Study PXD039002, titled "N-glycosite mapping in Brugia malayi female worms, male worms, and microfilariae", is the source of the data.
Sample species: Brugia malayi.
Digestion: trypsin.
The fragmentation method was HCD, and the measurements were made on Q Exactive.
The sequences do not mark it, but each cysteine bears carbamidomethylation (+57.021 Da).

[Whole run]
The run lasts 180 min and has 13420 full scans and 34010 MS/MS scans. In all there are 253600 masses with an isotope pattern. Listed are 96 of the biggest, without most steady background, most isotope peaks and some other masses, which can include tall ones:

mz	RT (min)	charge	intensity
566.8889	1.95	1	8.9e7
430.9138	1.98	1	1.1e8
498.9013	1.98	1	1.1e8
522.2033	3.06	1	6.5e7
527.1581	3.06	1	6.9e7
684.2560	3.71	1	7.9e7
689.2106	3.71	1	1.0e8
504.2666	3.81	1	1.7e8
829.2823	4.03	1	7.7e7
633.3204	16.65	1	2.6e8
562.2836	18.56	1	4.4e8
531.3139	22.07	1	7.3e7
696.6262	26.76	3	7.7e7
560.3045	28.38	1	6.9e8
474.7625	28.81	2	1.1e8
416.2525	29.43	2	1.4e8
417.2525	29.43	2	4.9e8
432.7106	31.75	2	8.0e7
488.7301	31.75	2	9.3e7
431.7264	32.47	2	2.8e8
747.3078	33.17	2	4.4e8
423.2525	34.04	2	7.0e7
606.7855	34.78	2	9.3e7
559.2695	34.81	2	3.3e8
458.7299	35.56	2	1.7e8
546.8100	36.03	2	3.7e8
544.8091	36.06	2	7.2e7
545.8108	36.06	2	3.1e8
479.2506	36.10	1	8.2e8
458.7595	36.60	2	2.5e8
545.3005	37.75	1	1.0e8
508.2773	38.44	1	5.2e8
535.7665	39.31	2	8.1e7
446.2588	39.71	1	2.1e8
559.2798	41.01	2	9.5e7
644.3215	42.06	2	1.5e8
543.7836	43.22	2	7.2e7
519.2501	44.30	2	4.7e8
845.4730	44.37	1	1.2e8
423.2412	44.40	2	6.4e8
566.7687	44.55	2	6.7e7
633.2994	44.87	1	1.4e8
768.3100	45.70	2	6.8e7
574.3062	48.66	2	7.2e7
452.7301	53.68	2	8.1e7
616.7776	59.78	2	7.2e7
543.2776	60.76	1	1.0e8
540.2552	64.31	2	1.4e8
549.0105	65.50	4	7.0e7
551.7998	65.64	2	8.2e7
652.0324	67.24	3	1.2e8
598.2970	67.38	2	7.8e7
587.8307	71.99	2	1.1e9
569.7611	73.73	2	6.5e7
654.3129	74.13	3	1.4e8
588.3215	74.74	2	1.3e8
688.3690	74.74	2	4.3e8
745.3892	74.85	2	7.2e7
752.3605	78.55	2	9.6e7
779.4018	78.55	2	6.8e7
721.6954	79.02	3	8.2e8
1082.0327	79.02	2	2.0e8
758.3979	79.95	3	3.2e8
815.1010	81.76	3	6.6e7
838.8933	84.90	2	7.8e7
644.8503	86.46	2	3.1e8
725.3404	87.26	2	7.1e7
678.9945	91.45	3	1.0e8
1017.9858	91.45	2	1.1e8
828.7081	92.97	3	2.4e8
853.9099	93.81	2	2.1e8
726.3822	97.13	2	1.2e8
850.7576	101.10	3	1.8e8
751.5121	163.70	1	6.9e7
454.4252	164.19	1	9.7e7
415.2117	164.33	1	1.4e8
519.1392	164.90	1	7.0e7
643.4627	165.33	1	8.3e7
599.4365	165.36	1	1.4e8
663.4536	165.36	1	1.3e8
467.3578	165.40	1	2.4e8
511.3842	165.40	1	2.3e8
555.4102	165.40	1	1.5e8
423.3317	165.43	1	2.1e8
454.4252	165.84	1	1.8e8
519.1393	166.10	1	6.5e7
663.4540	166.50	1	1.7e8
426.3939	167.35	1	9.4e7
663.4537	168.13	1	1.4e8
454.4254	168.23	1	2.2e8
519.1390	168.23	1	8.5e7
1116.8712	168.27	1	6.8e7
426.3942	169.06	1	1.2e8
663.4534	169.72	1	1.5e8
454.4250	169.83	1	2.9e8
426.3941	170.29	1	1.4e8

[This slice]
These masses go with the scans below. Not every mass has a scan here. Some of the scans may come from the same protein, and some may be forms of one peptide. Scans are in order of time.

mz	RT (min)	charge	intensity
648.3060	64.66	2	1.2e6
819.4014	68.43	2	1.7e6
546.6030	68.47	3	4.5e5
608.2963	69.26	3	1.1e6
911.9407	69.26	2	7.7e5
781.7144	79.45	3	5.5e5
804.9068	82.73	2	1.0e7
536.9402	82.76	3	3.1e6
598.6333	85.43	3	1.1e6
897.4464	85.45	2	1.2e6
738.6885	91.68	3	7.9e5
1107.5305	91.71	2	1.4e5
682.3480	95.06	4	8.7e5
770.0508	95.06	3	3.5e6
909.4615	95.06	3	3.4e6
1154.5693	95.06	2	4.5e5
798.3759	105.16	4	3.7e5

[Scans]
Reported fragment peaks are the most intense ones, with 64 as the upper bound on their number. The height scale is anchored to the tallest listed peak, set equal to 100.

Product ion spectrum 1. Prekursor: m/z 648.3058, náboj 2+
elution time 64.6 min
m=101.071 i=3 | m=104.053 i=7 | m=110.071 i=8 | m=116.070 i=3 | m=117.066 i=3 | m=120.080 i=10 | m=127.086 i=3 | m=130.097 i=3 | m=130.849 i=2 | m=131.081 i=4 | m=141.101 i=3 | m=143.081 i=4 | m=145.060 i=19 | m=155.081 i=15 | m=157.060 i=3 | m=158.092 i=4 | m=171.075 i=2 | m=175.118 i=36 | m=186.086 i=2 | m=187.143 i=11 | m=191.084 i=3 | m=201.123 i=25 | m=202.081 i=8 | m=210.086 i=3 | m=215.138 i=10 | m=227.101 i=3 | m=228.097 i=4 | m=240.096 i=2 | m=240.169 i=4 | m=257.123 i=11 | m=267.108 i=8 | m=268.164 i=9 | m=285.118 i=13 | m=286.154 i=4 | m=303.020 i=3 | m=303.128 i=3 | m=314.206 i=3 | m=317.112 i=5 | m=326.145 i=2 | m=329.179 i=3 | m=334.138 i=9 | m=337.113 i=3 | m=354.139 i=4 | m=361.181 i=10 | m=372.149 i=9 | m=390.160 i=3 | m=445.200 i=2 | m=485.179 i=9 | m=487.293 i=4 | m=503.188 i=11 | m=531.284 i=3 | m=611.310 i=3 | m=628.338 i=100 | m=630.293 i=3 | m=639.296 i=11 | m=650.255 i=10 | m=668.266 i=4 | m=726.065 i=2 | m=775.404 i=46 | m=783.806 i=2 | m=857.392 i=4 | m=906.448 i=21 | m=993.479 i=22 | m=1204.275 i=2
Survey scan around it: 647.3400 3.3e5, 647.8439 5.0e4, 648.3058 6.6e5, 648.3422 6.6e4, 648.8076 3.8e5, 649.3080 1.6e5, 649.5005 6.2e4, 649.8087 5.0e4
Best hit: SGGTSMFPGIADR (99%)
Interpreted peaks: 104.053 immonium M | 117.066 a2 | 120.080 immonium F | 127.086 internal PG-CO | 145.060 b2 | 155.081 internal PG | 158.092 y1-NH3 | 175.118 y1 | 202.081 b3 | 268.164 internal PGI | 285.118 b4-H2O | 303.128 b4 | 361.181 y3 | 372.149 b5-H2O | 390.160 b5 | 503.188 b6-H2O | 531.284 y5 | 611.310 y6-NH3 | 628.338 y6 | 639.296 prec-H2O^2 | 650.255 b7-H2O | 668.266 b7 | 775.404 y7 | 906.448 y8 | 993.479 y9

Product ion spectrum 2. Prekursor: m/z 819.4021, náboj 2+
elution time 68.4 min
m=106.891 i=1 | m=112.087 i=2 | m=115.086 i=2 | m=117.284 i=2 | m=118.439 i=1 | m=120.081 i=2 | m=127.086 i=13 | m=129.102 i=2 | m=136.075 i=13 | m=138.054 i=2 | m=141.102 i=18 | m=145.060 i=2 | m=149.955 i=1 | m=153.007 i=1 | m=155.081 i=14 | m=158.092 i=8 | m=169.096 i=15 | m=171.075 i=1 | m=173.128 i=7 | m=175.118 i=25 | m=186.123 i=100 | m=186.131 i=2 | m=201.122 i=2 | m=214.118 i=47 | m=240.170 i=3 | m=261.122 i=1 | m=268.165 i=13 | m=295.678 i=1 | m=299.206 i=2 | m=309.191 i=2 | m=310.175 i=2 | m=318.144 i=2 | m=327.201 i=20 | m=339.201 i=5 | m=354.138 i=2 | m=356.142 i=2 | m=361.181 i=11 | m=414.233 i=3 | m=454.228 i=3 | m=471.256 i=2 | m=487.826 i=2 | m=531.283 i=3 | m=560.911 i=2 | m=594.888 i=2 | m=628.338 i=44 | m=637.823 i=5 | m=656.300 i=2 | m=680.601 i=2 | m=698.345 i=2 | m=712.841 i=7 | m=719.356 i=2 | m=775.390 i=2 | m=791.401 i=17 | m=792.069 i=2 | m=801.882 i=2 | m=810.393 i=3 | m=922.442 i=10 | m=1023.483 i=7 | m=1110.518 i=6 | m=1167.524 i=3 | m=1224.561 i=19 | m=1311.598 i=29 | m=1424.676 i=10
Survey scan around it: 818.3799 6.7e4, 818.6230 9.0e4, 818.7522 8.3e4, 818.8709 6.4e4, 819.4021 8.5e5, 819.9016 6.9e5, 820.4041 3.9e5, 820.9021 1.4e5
Best hit: NVLSGGSTMYPGIADR (99%)
Interpreted peaks: 112.087 immonium R-NH3 | 127.086 internal PG-CO | 136.075 immonium Y | 145.060 internal SG | 155.081 internal PG | 158.092 y1-NH3 | 173.128 internal LS-CO | 175.118 y1 | 186.123 a2 | 201.122 internal LS | 214.118 b2 | 261.122 internal YP | 268.165 internal PGI | 299.206 a3 | 309.191 b3-H2O | 310.175 b3-NH3 | 318.144 internal YPG | 327.201 b3 | 339.201 internal PGIA | 361.181 y3 | 414.233 b4 | 454.228 b5-NH3 | 471.256 b5 | 531.283 y5 | 628.338 y6 | 656.300 y13^2 | 698.345 b8-H2O | 712.841 y14^2 | 791.401 y7 | 810.393 prec-H2O^2 | 922.442 y8 | 1023.483 y9 | 1110.518 y10 | 1224.561 y12 | 1311.598 y13 | 1424.676 y14

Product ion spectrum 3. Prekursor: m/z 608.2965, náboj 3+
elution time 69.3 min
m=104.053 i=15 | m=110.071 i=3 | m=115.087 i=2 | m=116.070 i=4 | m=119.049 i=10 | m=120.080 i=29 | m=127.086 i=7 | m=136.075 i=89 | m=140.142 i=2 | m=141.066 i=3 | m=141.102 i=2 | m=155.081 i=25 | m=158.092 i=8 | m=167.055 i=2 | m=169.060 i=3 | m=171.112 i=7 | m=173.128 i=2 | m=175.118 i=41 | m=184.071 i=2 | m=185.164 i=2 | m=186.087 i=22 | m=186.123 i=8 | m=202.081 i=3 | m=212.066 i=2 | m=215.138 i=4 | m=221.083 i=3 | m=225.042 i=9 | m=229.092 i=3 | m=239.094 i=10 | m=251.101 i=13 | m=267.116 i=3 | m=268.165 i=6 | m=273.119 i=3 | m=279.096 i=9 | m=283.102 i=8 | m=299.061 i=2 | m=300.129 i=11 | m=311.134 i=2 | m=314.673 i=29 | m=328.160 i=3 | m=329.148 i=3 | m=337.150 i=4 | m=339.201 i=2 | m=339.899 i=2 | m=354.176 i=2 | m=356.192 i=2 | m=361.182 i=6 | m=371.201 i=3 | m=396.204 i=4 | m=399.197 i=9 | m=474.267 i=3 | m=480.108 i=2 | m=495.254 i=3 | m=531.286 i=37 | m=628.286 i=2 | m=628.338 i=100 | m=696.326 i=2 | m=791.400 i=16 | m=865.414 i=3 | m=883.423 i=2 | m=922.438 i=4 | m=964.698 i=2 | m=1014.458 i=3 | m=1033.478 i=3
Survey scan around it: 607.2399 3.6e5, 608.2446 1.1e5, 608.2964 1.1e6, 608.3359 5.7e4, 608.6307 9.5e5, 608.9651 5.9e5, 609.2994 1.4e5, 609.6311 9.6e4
Relative to scan 2, the neutral mass is about 185.08 Da heavier. The peaks in common include scan 2's y1, y3, y5, y6, y7 and y8. Shifted by that mass: that scan's b2 to 399.197 (b4 here).
Best hit: ANNVLSGGSTMYPGIADR (99%)
Interpreted peaks: 104.053 immonium M | 127.086 internal PG-CO | 136.075 immonium Y | 155.081 internal PG | 158.092 a2 | 169.060 b2-NH3 | 171.112 internal GI | 175.118 y1 | 184.071 internal SGG-H2O | 186.087 b2 | 202.081 internal SGG | 229.092 internal NN | 268.165 internal PGI | 273.119 y2-NH3 | 283.102 b3-NH3 | 300.129 b3 | 314.673 y6^2 | 328.160 internal NNV | 339.201 internal PGIA | 361.182 y3 | 371.201 a4 | 396.204 y7^2 | 399.197 b4 | 474.267 y4 | 495.254 b5-NH3 | 531.286 y5 | 628.338 y6 | 696.326 b8-NH3 | 791.400 y7 | 883.423 b10-H2O | 922.438 y8 | 1014.458 b11-H2O

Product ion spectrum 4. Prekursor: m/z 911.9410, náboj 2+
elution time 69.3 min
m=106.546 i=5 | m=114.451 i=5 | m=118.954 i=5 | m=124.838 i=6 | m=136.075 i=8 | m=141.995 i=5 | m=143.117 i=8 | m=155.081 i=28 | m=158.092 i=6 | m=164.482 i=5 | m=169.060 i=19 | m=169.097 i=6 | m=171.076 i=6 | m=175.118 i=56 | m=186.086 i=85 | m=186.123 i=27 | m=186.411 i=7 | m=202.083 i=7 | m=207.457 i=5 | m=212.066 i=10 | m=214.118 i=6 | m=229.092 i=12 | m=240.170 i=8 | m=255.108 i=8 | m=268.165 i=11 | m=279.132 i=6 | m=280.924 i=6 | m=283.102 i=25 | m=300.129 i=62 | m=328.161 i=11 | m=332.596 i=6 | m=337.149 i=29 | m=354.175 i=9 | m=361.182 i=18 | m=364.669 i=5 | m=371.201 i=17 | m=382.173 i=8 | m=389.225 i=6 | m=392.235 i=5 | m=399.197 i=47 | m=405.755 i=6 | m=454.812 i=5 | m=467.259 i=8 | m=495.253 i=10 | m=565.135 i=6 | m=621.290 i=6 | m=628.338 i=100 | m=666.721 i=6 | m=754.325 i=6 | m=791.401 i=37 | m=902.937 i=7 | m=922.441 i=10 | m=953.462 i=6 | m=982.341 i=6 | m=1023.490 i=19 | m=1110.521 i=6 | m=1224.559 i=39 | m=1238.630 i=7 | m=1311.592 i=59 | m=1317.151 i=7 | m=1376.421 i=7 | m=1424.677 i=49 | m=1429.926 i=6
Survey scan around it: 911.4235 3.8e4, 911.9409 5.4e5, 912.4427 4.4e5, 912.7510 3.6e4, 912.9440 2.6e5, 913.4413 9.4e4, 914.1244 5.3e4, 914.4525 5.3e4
The same neutral mass as scan 3, in a different charge state and at about the same time. The peaks in common include that scan's b2, b3, b4, y1, y3, y6, y7 and y8.
Best hit: ANNVLSGGSTMYPGIADR (99%)
Interpreted peaks: 136.075 immonium Y | 155.081 internal PG | 158.092 a2 | 169.060 b2-NH3 | 175.118 y1 | 186.086 b2 | 186.123 internal NV-CO | 202.083 internal SGG | 214.118 internal NV | 229.092 internal NN | 268.165 internal PGI | 283.102 b3-NH3 | 300.129 b3 | 328.161 internal NNV | 361.182 y3 | 371.201 a4 | 382.173 b4-NH3 | 399.197 b4 | 495.253 b5-NH3 | 628.338 y6 | 791.401 y7 | 902.937 prec-H2O^2 | 922.441 y8 | 1023.490 y9 | 1110.521 y10 | 1224.559 y12 | 1311.592 y13 | 1424.677 y14

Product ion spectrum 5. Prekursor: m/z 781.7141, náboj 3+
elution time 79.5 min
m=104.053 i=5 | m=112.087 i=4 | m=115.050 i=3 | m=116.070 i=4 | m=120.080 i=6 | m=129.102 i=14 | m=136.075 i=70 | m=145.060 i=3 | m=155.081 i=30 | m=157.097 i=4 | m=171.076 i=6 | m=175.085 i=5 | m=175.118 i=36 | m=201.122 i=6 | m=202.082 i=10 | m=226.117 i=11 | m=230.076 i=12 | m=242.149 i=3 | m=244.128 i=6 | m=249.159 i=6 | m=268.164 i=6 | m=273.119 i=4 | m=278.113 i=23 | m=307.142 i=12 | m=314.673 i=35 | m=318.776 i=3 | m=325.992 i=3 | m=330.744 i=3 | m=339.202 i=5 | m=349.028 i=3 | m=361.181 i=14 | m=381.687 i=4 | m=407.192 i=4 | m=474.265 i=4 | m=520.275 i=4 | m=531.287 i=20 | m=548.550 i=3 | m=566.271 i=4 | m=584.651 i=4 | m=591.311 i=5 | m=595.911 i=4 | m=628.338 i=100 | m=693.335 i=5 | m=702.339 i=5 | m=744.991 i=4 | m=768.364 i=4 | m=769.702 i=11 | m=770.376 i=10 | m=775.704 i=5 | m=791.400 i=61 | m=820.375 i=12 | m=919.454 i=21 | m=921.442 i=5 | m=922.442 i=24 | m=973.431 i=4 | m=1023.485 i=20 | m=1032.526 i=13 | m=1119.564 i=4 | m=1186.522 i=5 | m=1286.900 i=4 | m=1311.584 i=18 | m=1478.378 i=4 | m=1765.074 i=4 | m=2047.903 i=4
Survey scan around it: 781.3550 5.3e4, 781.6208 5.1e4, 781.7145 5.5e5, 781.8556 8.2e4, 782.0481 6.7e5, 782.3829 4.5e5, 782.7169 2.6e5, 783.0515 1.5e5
Compared with scan 3, the neutral mass is about 520.25 Da heavier. Recurring here: scan 3's y1, y3, y4, y5, y6, y6^2, y7 and y8. Moved by the same mass: scan 3's b3 to 820.375 (b7 here), b4 to 919.454 (b8 here).
Best hit: KDLYANN[+0.9840]VLSGGSTMYPGIADR (60%); or KDLYAN[+0.9840]NVLSGGSTMYPGIADR (40%)
The site of the modification is ambiguous.
Interpreted peaks (best match): 104.053 immonium M | 112.087 immonium R-NH3 | 115.050 internal GG | 136.075 immonium Y | 145.060 internal SG | 155.081 internal PG | 175.118 y1 | 201.122 internal LS | 202.082 internal SGG | 226.117 b2-H2O | 230.076 internal NN[+0.9840] | 242.149 internal GIA | 244.128 b2 | 268.164 internal PGI | 273.119 y2-NH3 | 314.673 y6^2 | 339.202 b3-H2O | 361.181 y3 | 474.265 y4 | 520.275 b4 | 531.287 y5 | 591.311 b5 | 628.338 y6 | 702.339 b14-H2O^2 | 775.704 prec-H2O^3 | 791.400 y7 | 820.375 b7 | 919.454 b8 | 922.442 y8 | 1023.485 y9 | 1032.526 b9 | 1119.564 b10 | 1311.584 y13

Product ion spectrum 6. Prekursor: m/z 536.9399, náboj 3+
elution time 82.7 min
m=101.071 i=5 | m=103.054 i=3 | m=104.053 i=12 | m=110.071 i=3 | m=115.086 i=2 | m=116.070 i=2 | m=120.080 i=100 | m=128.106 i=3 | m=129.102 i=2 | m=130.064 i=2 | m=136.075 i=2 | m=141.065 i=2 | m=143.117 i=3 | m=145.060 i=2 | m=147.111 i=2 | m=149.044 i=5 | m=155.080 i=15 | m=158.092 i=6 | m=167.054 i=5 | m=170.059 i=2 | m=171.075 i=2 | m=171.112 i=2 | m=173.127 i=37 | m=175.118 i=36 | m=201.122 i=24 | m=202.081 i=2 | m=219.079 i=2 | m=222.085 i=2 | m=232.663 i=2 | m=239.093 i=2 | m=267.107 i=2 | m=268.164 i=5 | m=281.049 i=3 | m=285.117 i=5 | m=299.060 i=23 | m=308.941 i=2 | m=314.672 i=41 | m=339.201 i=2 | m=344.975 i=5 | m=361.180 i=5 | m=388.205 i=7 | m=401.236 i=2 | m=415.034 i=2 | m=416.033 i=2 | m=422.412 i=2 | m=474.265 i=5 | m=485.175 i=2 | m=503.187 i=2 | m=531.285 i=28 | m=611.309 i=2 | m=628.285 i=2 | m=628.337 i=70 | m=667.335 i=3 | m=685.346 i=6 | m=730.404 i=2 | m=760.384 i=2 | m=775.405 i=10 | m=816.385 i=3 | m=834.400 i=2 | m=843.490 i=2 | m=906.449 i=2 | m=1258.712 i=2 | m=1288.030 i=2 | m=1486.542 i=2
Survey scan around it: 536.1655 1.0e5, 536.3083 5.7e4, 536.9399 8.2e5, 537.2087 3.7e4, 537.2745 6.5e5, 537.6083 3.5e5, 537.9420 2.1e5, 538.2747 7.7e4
Compared with scan 1, the neutral mass is about 313.20 Da heavier. Shared peaks include scan 1's y1, y3, y5, y6, y7 and y8.
Best hit: TVLSGGTSMFPGIADR (99%)
Interpreted peaks: 104.053 immonium M | 120.080 immonium F | 143.117 internal GI-CO | 145.060 internal SG | 155.080 internal PG | 158.092 y1-NH3 | 171.112 internal GI | 173.127 a2 | 175.118 y1 | 201.122 b2 | 202.081 internal SGG | 219.079 internal SM | 268.164 internal PGI | 314.672 y6^2 | 339.201 internal PGIA | 361.180 y3 | 388.205 y7^2 | 401.236 b4 | 474.265 y4 | 531.285 y5 | 611.309 y6-NH3 | 628.337 y6 | 685.346 b8-H2O | 775.405 y7 | 816.385 b9-H2O | 834.400 b9 | 906.449 y8

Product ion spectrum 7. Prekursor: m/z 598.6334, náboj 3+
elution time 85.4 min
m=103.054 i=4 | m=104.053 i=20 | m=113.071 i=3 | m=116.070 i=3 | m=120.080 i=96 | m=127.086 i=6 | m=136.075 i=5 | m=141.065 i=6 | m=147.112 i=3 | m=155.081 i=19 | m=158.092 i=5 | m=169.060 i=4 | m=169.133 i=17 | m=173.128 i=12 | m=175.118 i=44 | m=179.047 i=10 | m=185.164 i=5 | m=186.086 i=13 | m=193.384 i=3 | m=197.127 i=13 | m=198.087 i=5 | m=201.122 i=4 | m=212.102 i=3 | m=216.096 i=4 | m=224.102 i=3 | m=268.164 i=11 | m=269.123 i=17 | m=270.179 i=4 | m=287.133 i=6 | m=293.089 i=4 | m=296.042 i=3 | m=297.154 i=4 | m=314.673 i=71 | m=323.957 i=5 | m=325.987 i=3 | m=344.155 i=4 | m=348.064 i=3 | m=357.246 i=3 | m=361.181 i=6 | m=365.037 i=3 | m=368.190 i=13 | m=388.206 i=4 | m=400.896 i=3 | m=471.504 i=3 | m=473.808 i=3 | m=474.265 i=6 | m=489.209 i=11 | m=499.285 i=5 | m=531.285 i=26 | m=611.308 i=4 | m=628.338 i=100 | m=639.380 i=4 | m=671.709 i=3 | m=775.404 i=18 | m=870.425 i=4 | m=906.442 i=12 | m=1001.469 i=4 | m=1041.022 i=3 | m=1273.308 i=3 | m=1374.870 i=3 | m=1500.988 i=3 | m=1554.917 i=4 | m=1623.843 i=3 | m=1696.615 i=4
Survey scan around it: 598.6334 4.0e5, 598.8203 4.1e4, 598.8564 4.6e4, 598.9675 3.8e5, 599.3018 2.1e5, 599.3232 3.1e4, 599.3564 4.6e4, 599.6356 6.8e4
Compared with scan 6, this peptide measures about 185.08 Da heavier. The peaks in common include that scan's y3, y4, y5, y6, y6^2, y7, y7^2 and y8.
Best hit: ANTVLSGGTSMFPGIADR (99%)
Interpreted peaks: 104.053 immonium M | 120.080 immonium F | 127.086 internal PG-CO | 155.081 internal PG | 158.092 a2 | 169.060 b2-NH3 | 173.128 internal TV-CO | 175.118 y1 | 186.086 b2 | 198.087 internal NT-H2O | 201.122 internal TV | 216.096 internal NT | 268.164 internal PGI | 269.123 b3-H2O | 287.133 b3 | 314.673 y6^2 | 344.155 y3-NH3 | 361.181 y3 | 368.190 b4-H2O | 388.206 y7^2 | 474.265 y4 | 499.285 b5 | 531.285 y5 | 611.308 y6-NH3 | 628.338 y6 | 775.404 y7 | 870.425 b10-H2O | 906.442 y8 | 1001.469 b11-H2O

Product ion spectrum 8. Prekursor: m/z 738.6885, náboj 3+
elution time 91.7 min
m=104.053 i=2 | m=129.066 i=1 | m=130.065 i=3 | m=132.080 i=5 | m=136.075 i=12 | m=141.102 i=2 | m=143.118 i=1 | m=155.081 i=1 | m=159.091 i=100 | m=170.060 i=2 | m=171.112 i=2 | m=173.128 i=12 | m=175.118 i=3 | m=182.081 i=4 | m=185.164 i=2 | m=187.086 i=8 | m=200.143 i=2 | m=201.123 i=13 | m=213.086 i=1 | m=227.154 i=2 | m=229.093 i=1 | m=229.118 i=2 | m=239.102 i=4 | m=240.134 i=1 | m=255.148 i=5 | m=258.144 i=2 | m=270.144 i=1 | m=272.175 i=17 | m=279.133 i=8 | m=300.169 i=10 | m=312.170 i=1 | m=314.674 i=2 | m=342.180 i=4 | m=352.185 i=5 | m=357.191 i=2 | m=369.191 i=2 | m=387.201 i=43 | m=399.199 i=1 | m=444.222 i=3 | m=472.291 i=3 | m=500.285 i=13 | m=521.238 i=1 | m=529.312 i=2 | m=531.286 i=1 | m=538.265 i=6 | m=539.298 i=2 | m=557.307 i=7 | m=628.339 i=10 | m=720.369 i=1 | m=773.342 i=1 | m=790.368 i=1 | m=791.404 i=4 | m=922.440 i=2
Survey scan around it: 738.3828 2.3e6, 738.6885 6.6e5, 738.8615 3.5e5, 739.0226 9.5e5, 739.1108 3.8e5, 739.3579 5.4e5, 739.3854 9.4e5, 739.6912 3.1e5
Compared with scan 3, this peptide measures about 391.18 Da heavier. Shared peaks include scan 3's y1, y5, y6, y6^2, y7 and y8. Moved by the same mass: that scan's b4 to 790.368 (b7 here).
Best hit: DLYANNVLSGGSTMYPGIADR (90%)
Interpreted peaks: 104.053 immonium M | 136.075 immonium Y | 175.118 y1 | 201.123 a2 | 229.118 b2 | 240.134 internal LSG-H2O | 258.144 internal LSG | 314.674 y6^2 | 387.201 y7-H2O^2 | 399.199 internal ANNV | 531.286 y5 | 628.339 y6 | 773.342 b7-NH3 | 790.368 b7 | 791.404 y7 | 922.440 y8

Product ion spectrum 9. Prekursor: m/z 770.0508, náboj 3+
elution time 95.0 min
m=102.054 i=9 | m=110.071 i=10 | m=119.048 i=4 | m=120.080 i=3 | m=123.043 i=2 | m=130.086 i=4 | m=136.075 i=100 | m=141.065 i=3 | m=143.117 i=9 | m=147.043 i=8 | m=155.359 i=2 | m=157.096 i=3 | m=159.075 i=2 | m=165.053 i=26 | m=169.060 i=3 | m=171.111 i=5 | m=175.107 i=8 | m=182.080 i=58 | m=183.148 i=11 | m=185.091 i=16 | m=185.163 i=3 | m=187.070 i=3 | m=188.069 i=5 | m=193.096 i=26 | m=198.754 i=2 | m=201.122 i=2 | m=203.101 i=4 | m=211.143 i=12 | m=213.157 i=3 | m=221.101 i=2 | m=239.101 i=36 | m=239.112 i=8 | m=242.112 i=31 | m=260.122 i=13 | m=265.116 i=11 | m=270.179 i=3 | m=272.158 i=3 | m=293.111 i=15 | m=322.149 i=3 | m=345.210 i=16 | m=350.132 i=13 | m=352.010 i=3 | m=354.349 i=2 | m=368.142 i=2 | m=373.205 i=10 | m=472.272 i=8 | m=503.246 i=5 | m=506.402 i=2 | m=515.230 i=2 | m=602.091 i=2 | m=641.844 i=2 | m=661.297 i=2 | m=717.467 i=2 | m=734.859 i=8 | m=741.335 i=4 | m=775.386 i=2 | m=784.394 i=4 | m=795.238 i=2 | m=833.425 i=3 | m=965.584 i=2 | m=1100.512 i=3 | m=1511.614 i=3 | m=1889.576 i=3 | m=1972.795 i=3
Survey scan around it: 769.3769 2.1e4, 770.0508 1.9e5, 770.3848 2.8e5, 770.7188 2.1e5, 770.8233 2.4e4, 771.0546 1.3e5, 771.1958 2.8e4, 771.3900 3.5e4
Best hit: TTGIVLDTGDGVTHTVPIYEGY (90%)
Interpreted peaks: 102.054 immonium E | 110.071 immonium H | 136.075 immonium Y | 141.065 internal TG-H2O | 143.117 internal GI-CO | 157.096 internal GV | 159.075 internal TG | 169.060 internal EG-H2O | 171.111 internal GI | 175.107 a2 | 182.080 y1 | 183.148 internal PI-CO | 185.091 b2-H2O | 185.163 internal IV-CO | 187.070 internal EG | 201.122 internal VT | 203.101 b2 | 211.143 internal PI | 213.157 internal IV | 221.101 internal TH-H2O | 239.101 y2 | 239.112 internal TH | 242.112 b3-H2O | 260.122 b3 | 265.116 internal YE-CO | 270.179 internal GIV | 272.158 internal TGI | 293.111 internal YE | 345.210 a4 | 350.132 y3-H2O | 368.142 y3 | 373.205 b4 | 472.272 b5 | 503.246 internal PIYE | 734.859 b15^2 | 741.335 y6 | 775.386 b16-H2O^2 | 784.394 b16^2

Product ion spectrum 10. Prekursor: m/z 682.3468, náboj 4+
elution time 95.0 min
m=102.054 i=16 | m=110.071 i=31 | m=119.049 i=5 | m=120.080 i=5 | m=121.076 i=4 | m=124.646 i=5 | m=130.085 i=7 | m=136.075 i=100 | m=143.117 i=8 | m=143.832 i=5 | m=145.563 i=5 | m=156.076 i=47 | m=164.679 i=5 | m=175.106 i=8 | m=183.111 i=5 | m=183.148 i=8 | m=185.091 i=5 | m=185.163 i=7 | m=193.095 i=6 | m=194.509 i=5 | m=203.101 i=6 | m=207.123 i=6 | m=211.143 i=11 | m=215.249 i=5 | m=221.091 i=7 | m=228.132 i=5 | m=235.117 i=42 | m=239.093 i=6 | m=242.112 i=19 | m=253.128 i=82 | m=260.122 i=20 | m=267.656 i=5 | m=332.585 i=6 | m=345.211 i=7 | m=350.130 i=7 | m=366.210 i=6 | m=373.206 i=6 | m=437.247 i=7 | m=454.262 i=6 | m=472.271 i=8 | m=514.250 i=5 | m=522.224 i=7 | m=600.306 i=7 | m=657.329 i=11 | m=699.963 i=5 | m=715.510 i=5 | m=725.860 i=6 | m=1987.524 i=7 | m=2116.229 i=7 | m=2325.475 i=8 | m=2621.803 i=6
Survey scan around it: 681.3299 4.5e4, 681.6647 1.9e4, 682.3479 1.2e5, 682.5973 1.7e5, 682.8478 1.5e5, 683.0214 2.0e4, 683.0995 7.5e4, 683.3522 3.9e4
Against scan 9, this peptide measures about 418.23 Da heavier. The two peak together, so the shorter may have broken off the longer in the ion source. The peaks in common include scan 9's b2, b3, b4 and b5. Shifted by that mass: scan 9's y1 to 600.306 (y5 here), y2 to 657.329 (y6 here).
Best hit: TTGIVLDTGDGVTHTVPIYEGYALPH (90%)
Interpreted peaks: 102.054 immonium E | 110.071 immonium H | 136.075 immonium Y | 156.076 y1 | 175.106 a2 | 183.148 internal PI-CO | 185.091 b2-H2O | 193.095 internal GY-CO | 203.101 b2 | 211.143 internal PI | 221.091 internal GY | 235.117 y2-H2O | 242.112 b3-H2O | 253.128 y2 | 260.122 b3 | 345.211 a4 | 350.130 internal YEG | 366.210 y3 | 373.206 b4 | 437.247 y4 | 454.262 b5-H2O | 472.271 b5 | 600.306 y5 | 657.329 y6 | 725.860 b15-H2O^2

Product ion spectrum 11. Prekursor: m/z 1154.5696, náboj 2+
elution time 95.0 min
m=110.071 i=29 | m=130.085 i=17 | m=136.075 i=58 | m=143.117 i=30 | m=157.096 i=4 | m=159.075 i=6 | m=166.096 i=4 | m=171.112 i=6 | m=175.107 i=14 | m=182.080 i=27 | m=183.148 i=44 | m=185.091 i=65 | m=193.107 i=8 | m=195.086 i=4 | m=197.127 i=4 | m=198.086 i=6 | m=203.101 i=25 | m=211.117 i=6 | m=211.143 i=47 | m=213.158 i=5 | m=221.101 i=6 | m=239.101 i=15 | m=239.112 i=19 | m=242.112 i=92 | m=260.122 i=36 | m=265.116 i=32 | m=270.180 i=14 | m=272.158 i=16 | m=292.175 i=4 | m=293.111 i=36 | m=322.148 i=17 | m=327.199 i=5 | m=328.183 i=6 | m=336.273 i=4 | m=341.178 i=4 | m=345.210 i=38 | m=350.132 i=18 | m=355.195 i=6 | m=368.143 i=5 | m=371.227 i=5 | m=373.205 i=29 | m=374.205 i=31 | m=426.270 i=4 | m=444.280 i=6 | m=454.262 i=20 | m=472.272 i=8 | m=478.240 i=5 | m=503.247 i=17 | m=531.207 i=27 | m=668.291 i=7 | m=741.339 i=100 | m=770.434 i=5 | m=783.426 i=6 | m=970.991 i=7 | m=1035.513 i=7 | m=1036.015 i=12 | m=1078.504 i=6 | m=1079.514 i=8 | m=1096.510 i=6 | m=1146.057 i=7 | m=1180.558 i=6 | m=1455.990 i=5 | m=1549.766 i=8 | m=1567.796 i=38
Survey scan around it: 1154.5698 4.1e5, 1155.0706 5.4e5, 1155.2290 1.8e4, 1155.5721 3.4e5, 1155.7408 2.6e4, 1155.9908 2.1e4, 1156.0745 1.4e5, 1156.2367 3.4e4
The same neutral mass as scan 9, at another charge and at about the same time. The peaks in common include scan 9's b2, b3, b4, b5, y1, y2, y3 and y6.
Best hit: TTGIVLDTGDGVTHTVPIYEGY (90%)
Interpreted peaks: 110.071 immonium H | 136.075 immonium Y | 143.117 internal GI-CO | 157.096 internal GV | 159.075 internal TG | 171.112 internal GI | 175.107 a2 | 182.080 y1 | 183.148 internal PI-CO | 185.091 b2-H2O | 197.127 internal VP | 203.101 b2 | 211.117 internal TH-CO | 211.143 internal PI | 213.158 internal IV | 221.101 internal TH-H2O | 239.101 y2 | 239.112 internal TH | 242.112 b3-H2O | 260.122 b3 | 265.116 internal YE-CO | 270.180 internal GIV | 272.158 internal TGI | 293.111 internal YE | 328.183 internal VLD | 345.210 a4 | 350.132 y3-H2O | 355.195 b4-H2O | 368.143 y3 | 371.227 internal TGIV | 373.205 b4 | 374.205 internal PIY | 444.280 a5 | 454.262 b5-H2O | 472.272 b5 | 503.247 internal PIYE | 531.207 y4 | 741.339 y6 | 783.426 b8-H2O | 970.991 b19^2 | 1035.513 b20^2 | 1036.015 b20^2 iso1 | 1078.504 y9 | 1146.057 prec-NH3^2 | 1549.766 b16-H2O | 1567.796 b16

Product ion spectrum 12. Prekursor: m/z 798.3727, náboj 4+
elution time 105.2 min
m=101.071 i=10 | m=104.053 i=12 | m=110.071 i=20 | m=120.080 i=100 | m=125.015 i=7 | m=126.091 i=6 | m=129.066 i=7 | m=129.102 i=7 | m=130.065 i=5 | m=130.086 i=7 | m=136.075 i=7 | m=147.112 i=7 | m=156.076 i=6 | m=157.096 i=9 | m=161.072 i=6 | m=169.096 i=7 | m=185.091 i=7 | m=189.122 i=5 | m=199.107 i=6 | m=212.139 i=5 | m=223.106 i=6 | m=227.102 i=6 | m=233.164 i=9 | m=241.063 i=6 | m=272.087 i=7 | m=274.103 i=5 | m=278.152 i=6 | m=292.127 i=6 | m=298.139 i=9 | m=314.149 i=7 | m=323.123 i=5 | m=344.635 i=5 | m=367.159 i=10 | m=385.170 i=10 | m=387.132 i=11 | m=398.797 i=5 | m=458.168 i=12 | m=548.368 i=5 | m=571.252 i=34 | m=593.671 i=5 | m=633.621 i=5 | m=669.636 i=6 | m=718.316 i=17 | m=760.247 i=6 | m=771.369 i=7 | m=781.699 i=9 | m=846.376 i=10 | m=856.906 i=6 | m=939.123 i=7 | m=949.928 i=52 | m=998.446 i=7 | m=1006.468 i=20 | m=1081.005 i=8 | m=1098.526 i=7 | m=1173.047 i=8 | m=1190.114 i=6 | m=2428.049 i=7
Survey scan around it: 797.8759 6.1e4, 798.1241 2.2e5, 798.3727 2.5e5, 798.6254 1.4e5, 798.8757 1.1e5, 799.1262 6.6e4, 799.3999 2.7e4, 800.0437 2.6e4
Best hit: CPEALFQPSFLGMESTGIHETTYNSIMK via the M+2 peak (90%)
Interpreted peaks: 101.071 immonium Q | 104.053 immonium M | 110.071 immonium H | 120.080 immonium F | 129.102 y1-H2O | 130.086 y1-NH3 | 136.075 immonium Y | 147.112 y1 | 157.096 internal PS-CO | 185.091 internal PS | 199.107 internal PE-CO | 227.102 internal PE | 278.152 y2 | 298.139 internal PEA | 387.132 b3 | 458.168 b4 | 571.252 b5 | 633.621 y17^3 | 718.316 b6 | 781.699 y21^3 | 846.376 b7 | 949.928 y17^2 | 1006.468 y18^2

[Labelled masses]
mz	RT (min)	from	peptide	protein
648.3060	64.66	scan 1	SGGTSMFPGIADR	a variant or close relative of Actin 1, putative (A0A1P6C3D2)
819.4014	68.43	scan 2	NVLSGGSTMYPGIADR	a variant or close relative of Actin 1, putative (A0A1P6C3D2)
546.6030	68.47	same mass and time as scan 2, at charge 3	NVLSGGSTMYPGIADR	a variant or close relative of Actin 1, putative (A0A1P6C3D2)
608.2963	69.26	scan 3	ANNVLSGGSTMYPGIADR	a variant or close relative of Actin 1, putative (A0A1P6C3D2)
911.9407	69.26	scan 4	ANNVLSGGSTMYPGIADR	a variant or close relative of Actin 1, putative (A0A1P6C3D2)
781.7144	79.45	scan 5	KDLYANN[+0.9840]VLSGGSTMYPGIADR (site uncertain)	a variant or close relative of Actin 1, putative (A0A1P6C3D2)
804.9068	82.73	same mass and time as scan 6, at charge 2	TVLSGGTSMFPGIADR	a variant or close relative of Actin 1, putative (A0A1P6C3D2)
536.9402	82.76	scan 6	TVLSGGTSMFPGIADR	a variant or close relative of Actin 1, putative (A0A1P6C3D2)
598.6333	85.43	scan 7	ANTVLSGGTSMFPGIADR	a variant or close relative of Actin 1, putative (A0A1P6C3D2)
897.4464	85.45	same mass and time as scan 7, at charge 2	ANTVLSGGTSMFPGIADR	a variant or close relative of Actin 1, putative (A0A1P6C3D2)
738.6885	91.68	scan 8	DLYANNVLSGGSTMYPGIADR	a variant or close relative of Actin 1, putative (A0A1P6C3D2)
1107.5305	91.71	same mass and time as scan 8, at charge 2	DLYANNVLSGGSTMYPGIADR	a variant or close relative of Actin 1, putative (A0A1P6C3D2)
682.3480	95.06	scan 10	TTGIVLDTGDGVTHTVPIYEGYALPH	a variant or close relative of Actin 1, putative (A0A1P6C3D2)
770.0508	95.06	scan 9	TTGIVLDTGDGVTHTVPIYEGY	a variant or close relative of Actin 1, putative (A0A1P6C3D2)
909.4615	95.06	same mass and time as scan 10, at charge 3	TTGIVLDTGDGVTHTVPIYEGYALPH	a variant or close relative of Actin 1, putative (A0A1P6C3D2)
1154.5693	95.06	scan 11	TTGIVLDTGDGVTHTVPIYEGY	a variant or close relative of Actin 1, putative (A0A1P6C3D2)
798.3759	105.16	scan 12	CPEALFQPSFLGMESTGIHETTYNSIMK via the M+2 peak	a variant or close relative of Actin 1, putative (A0A1P6C3D2)

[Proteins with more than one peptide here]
- Scans 1, 2, 3, 4, 5, 6, 7, 8, 9, 10, 11 and 12: 10 peptides of Actin 1, putative (Bm9237, A0A1P6C3D2) or of its close relatives.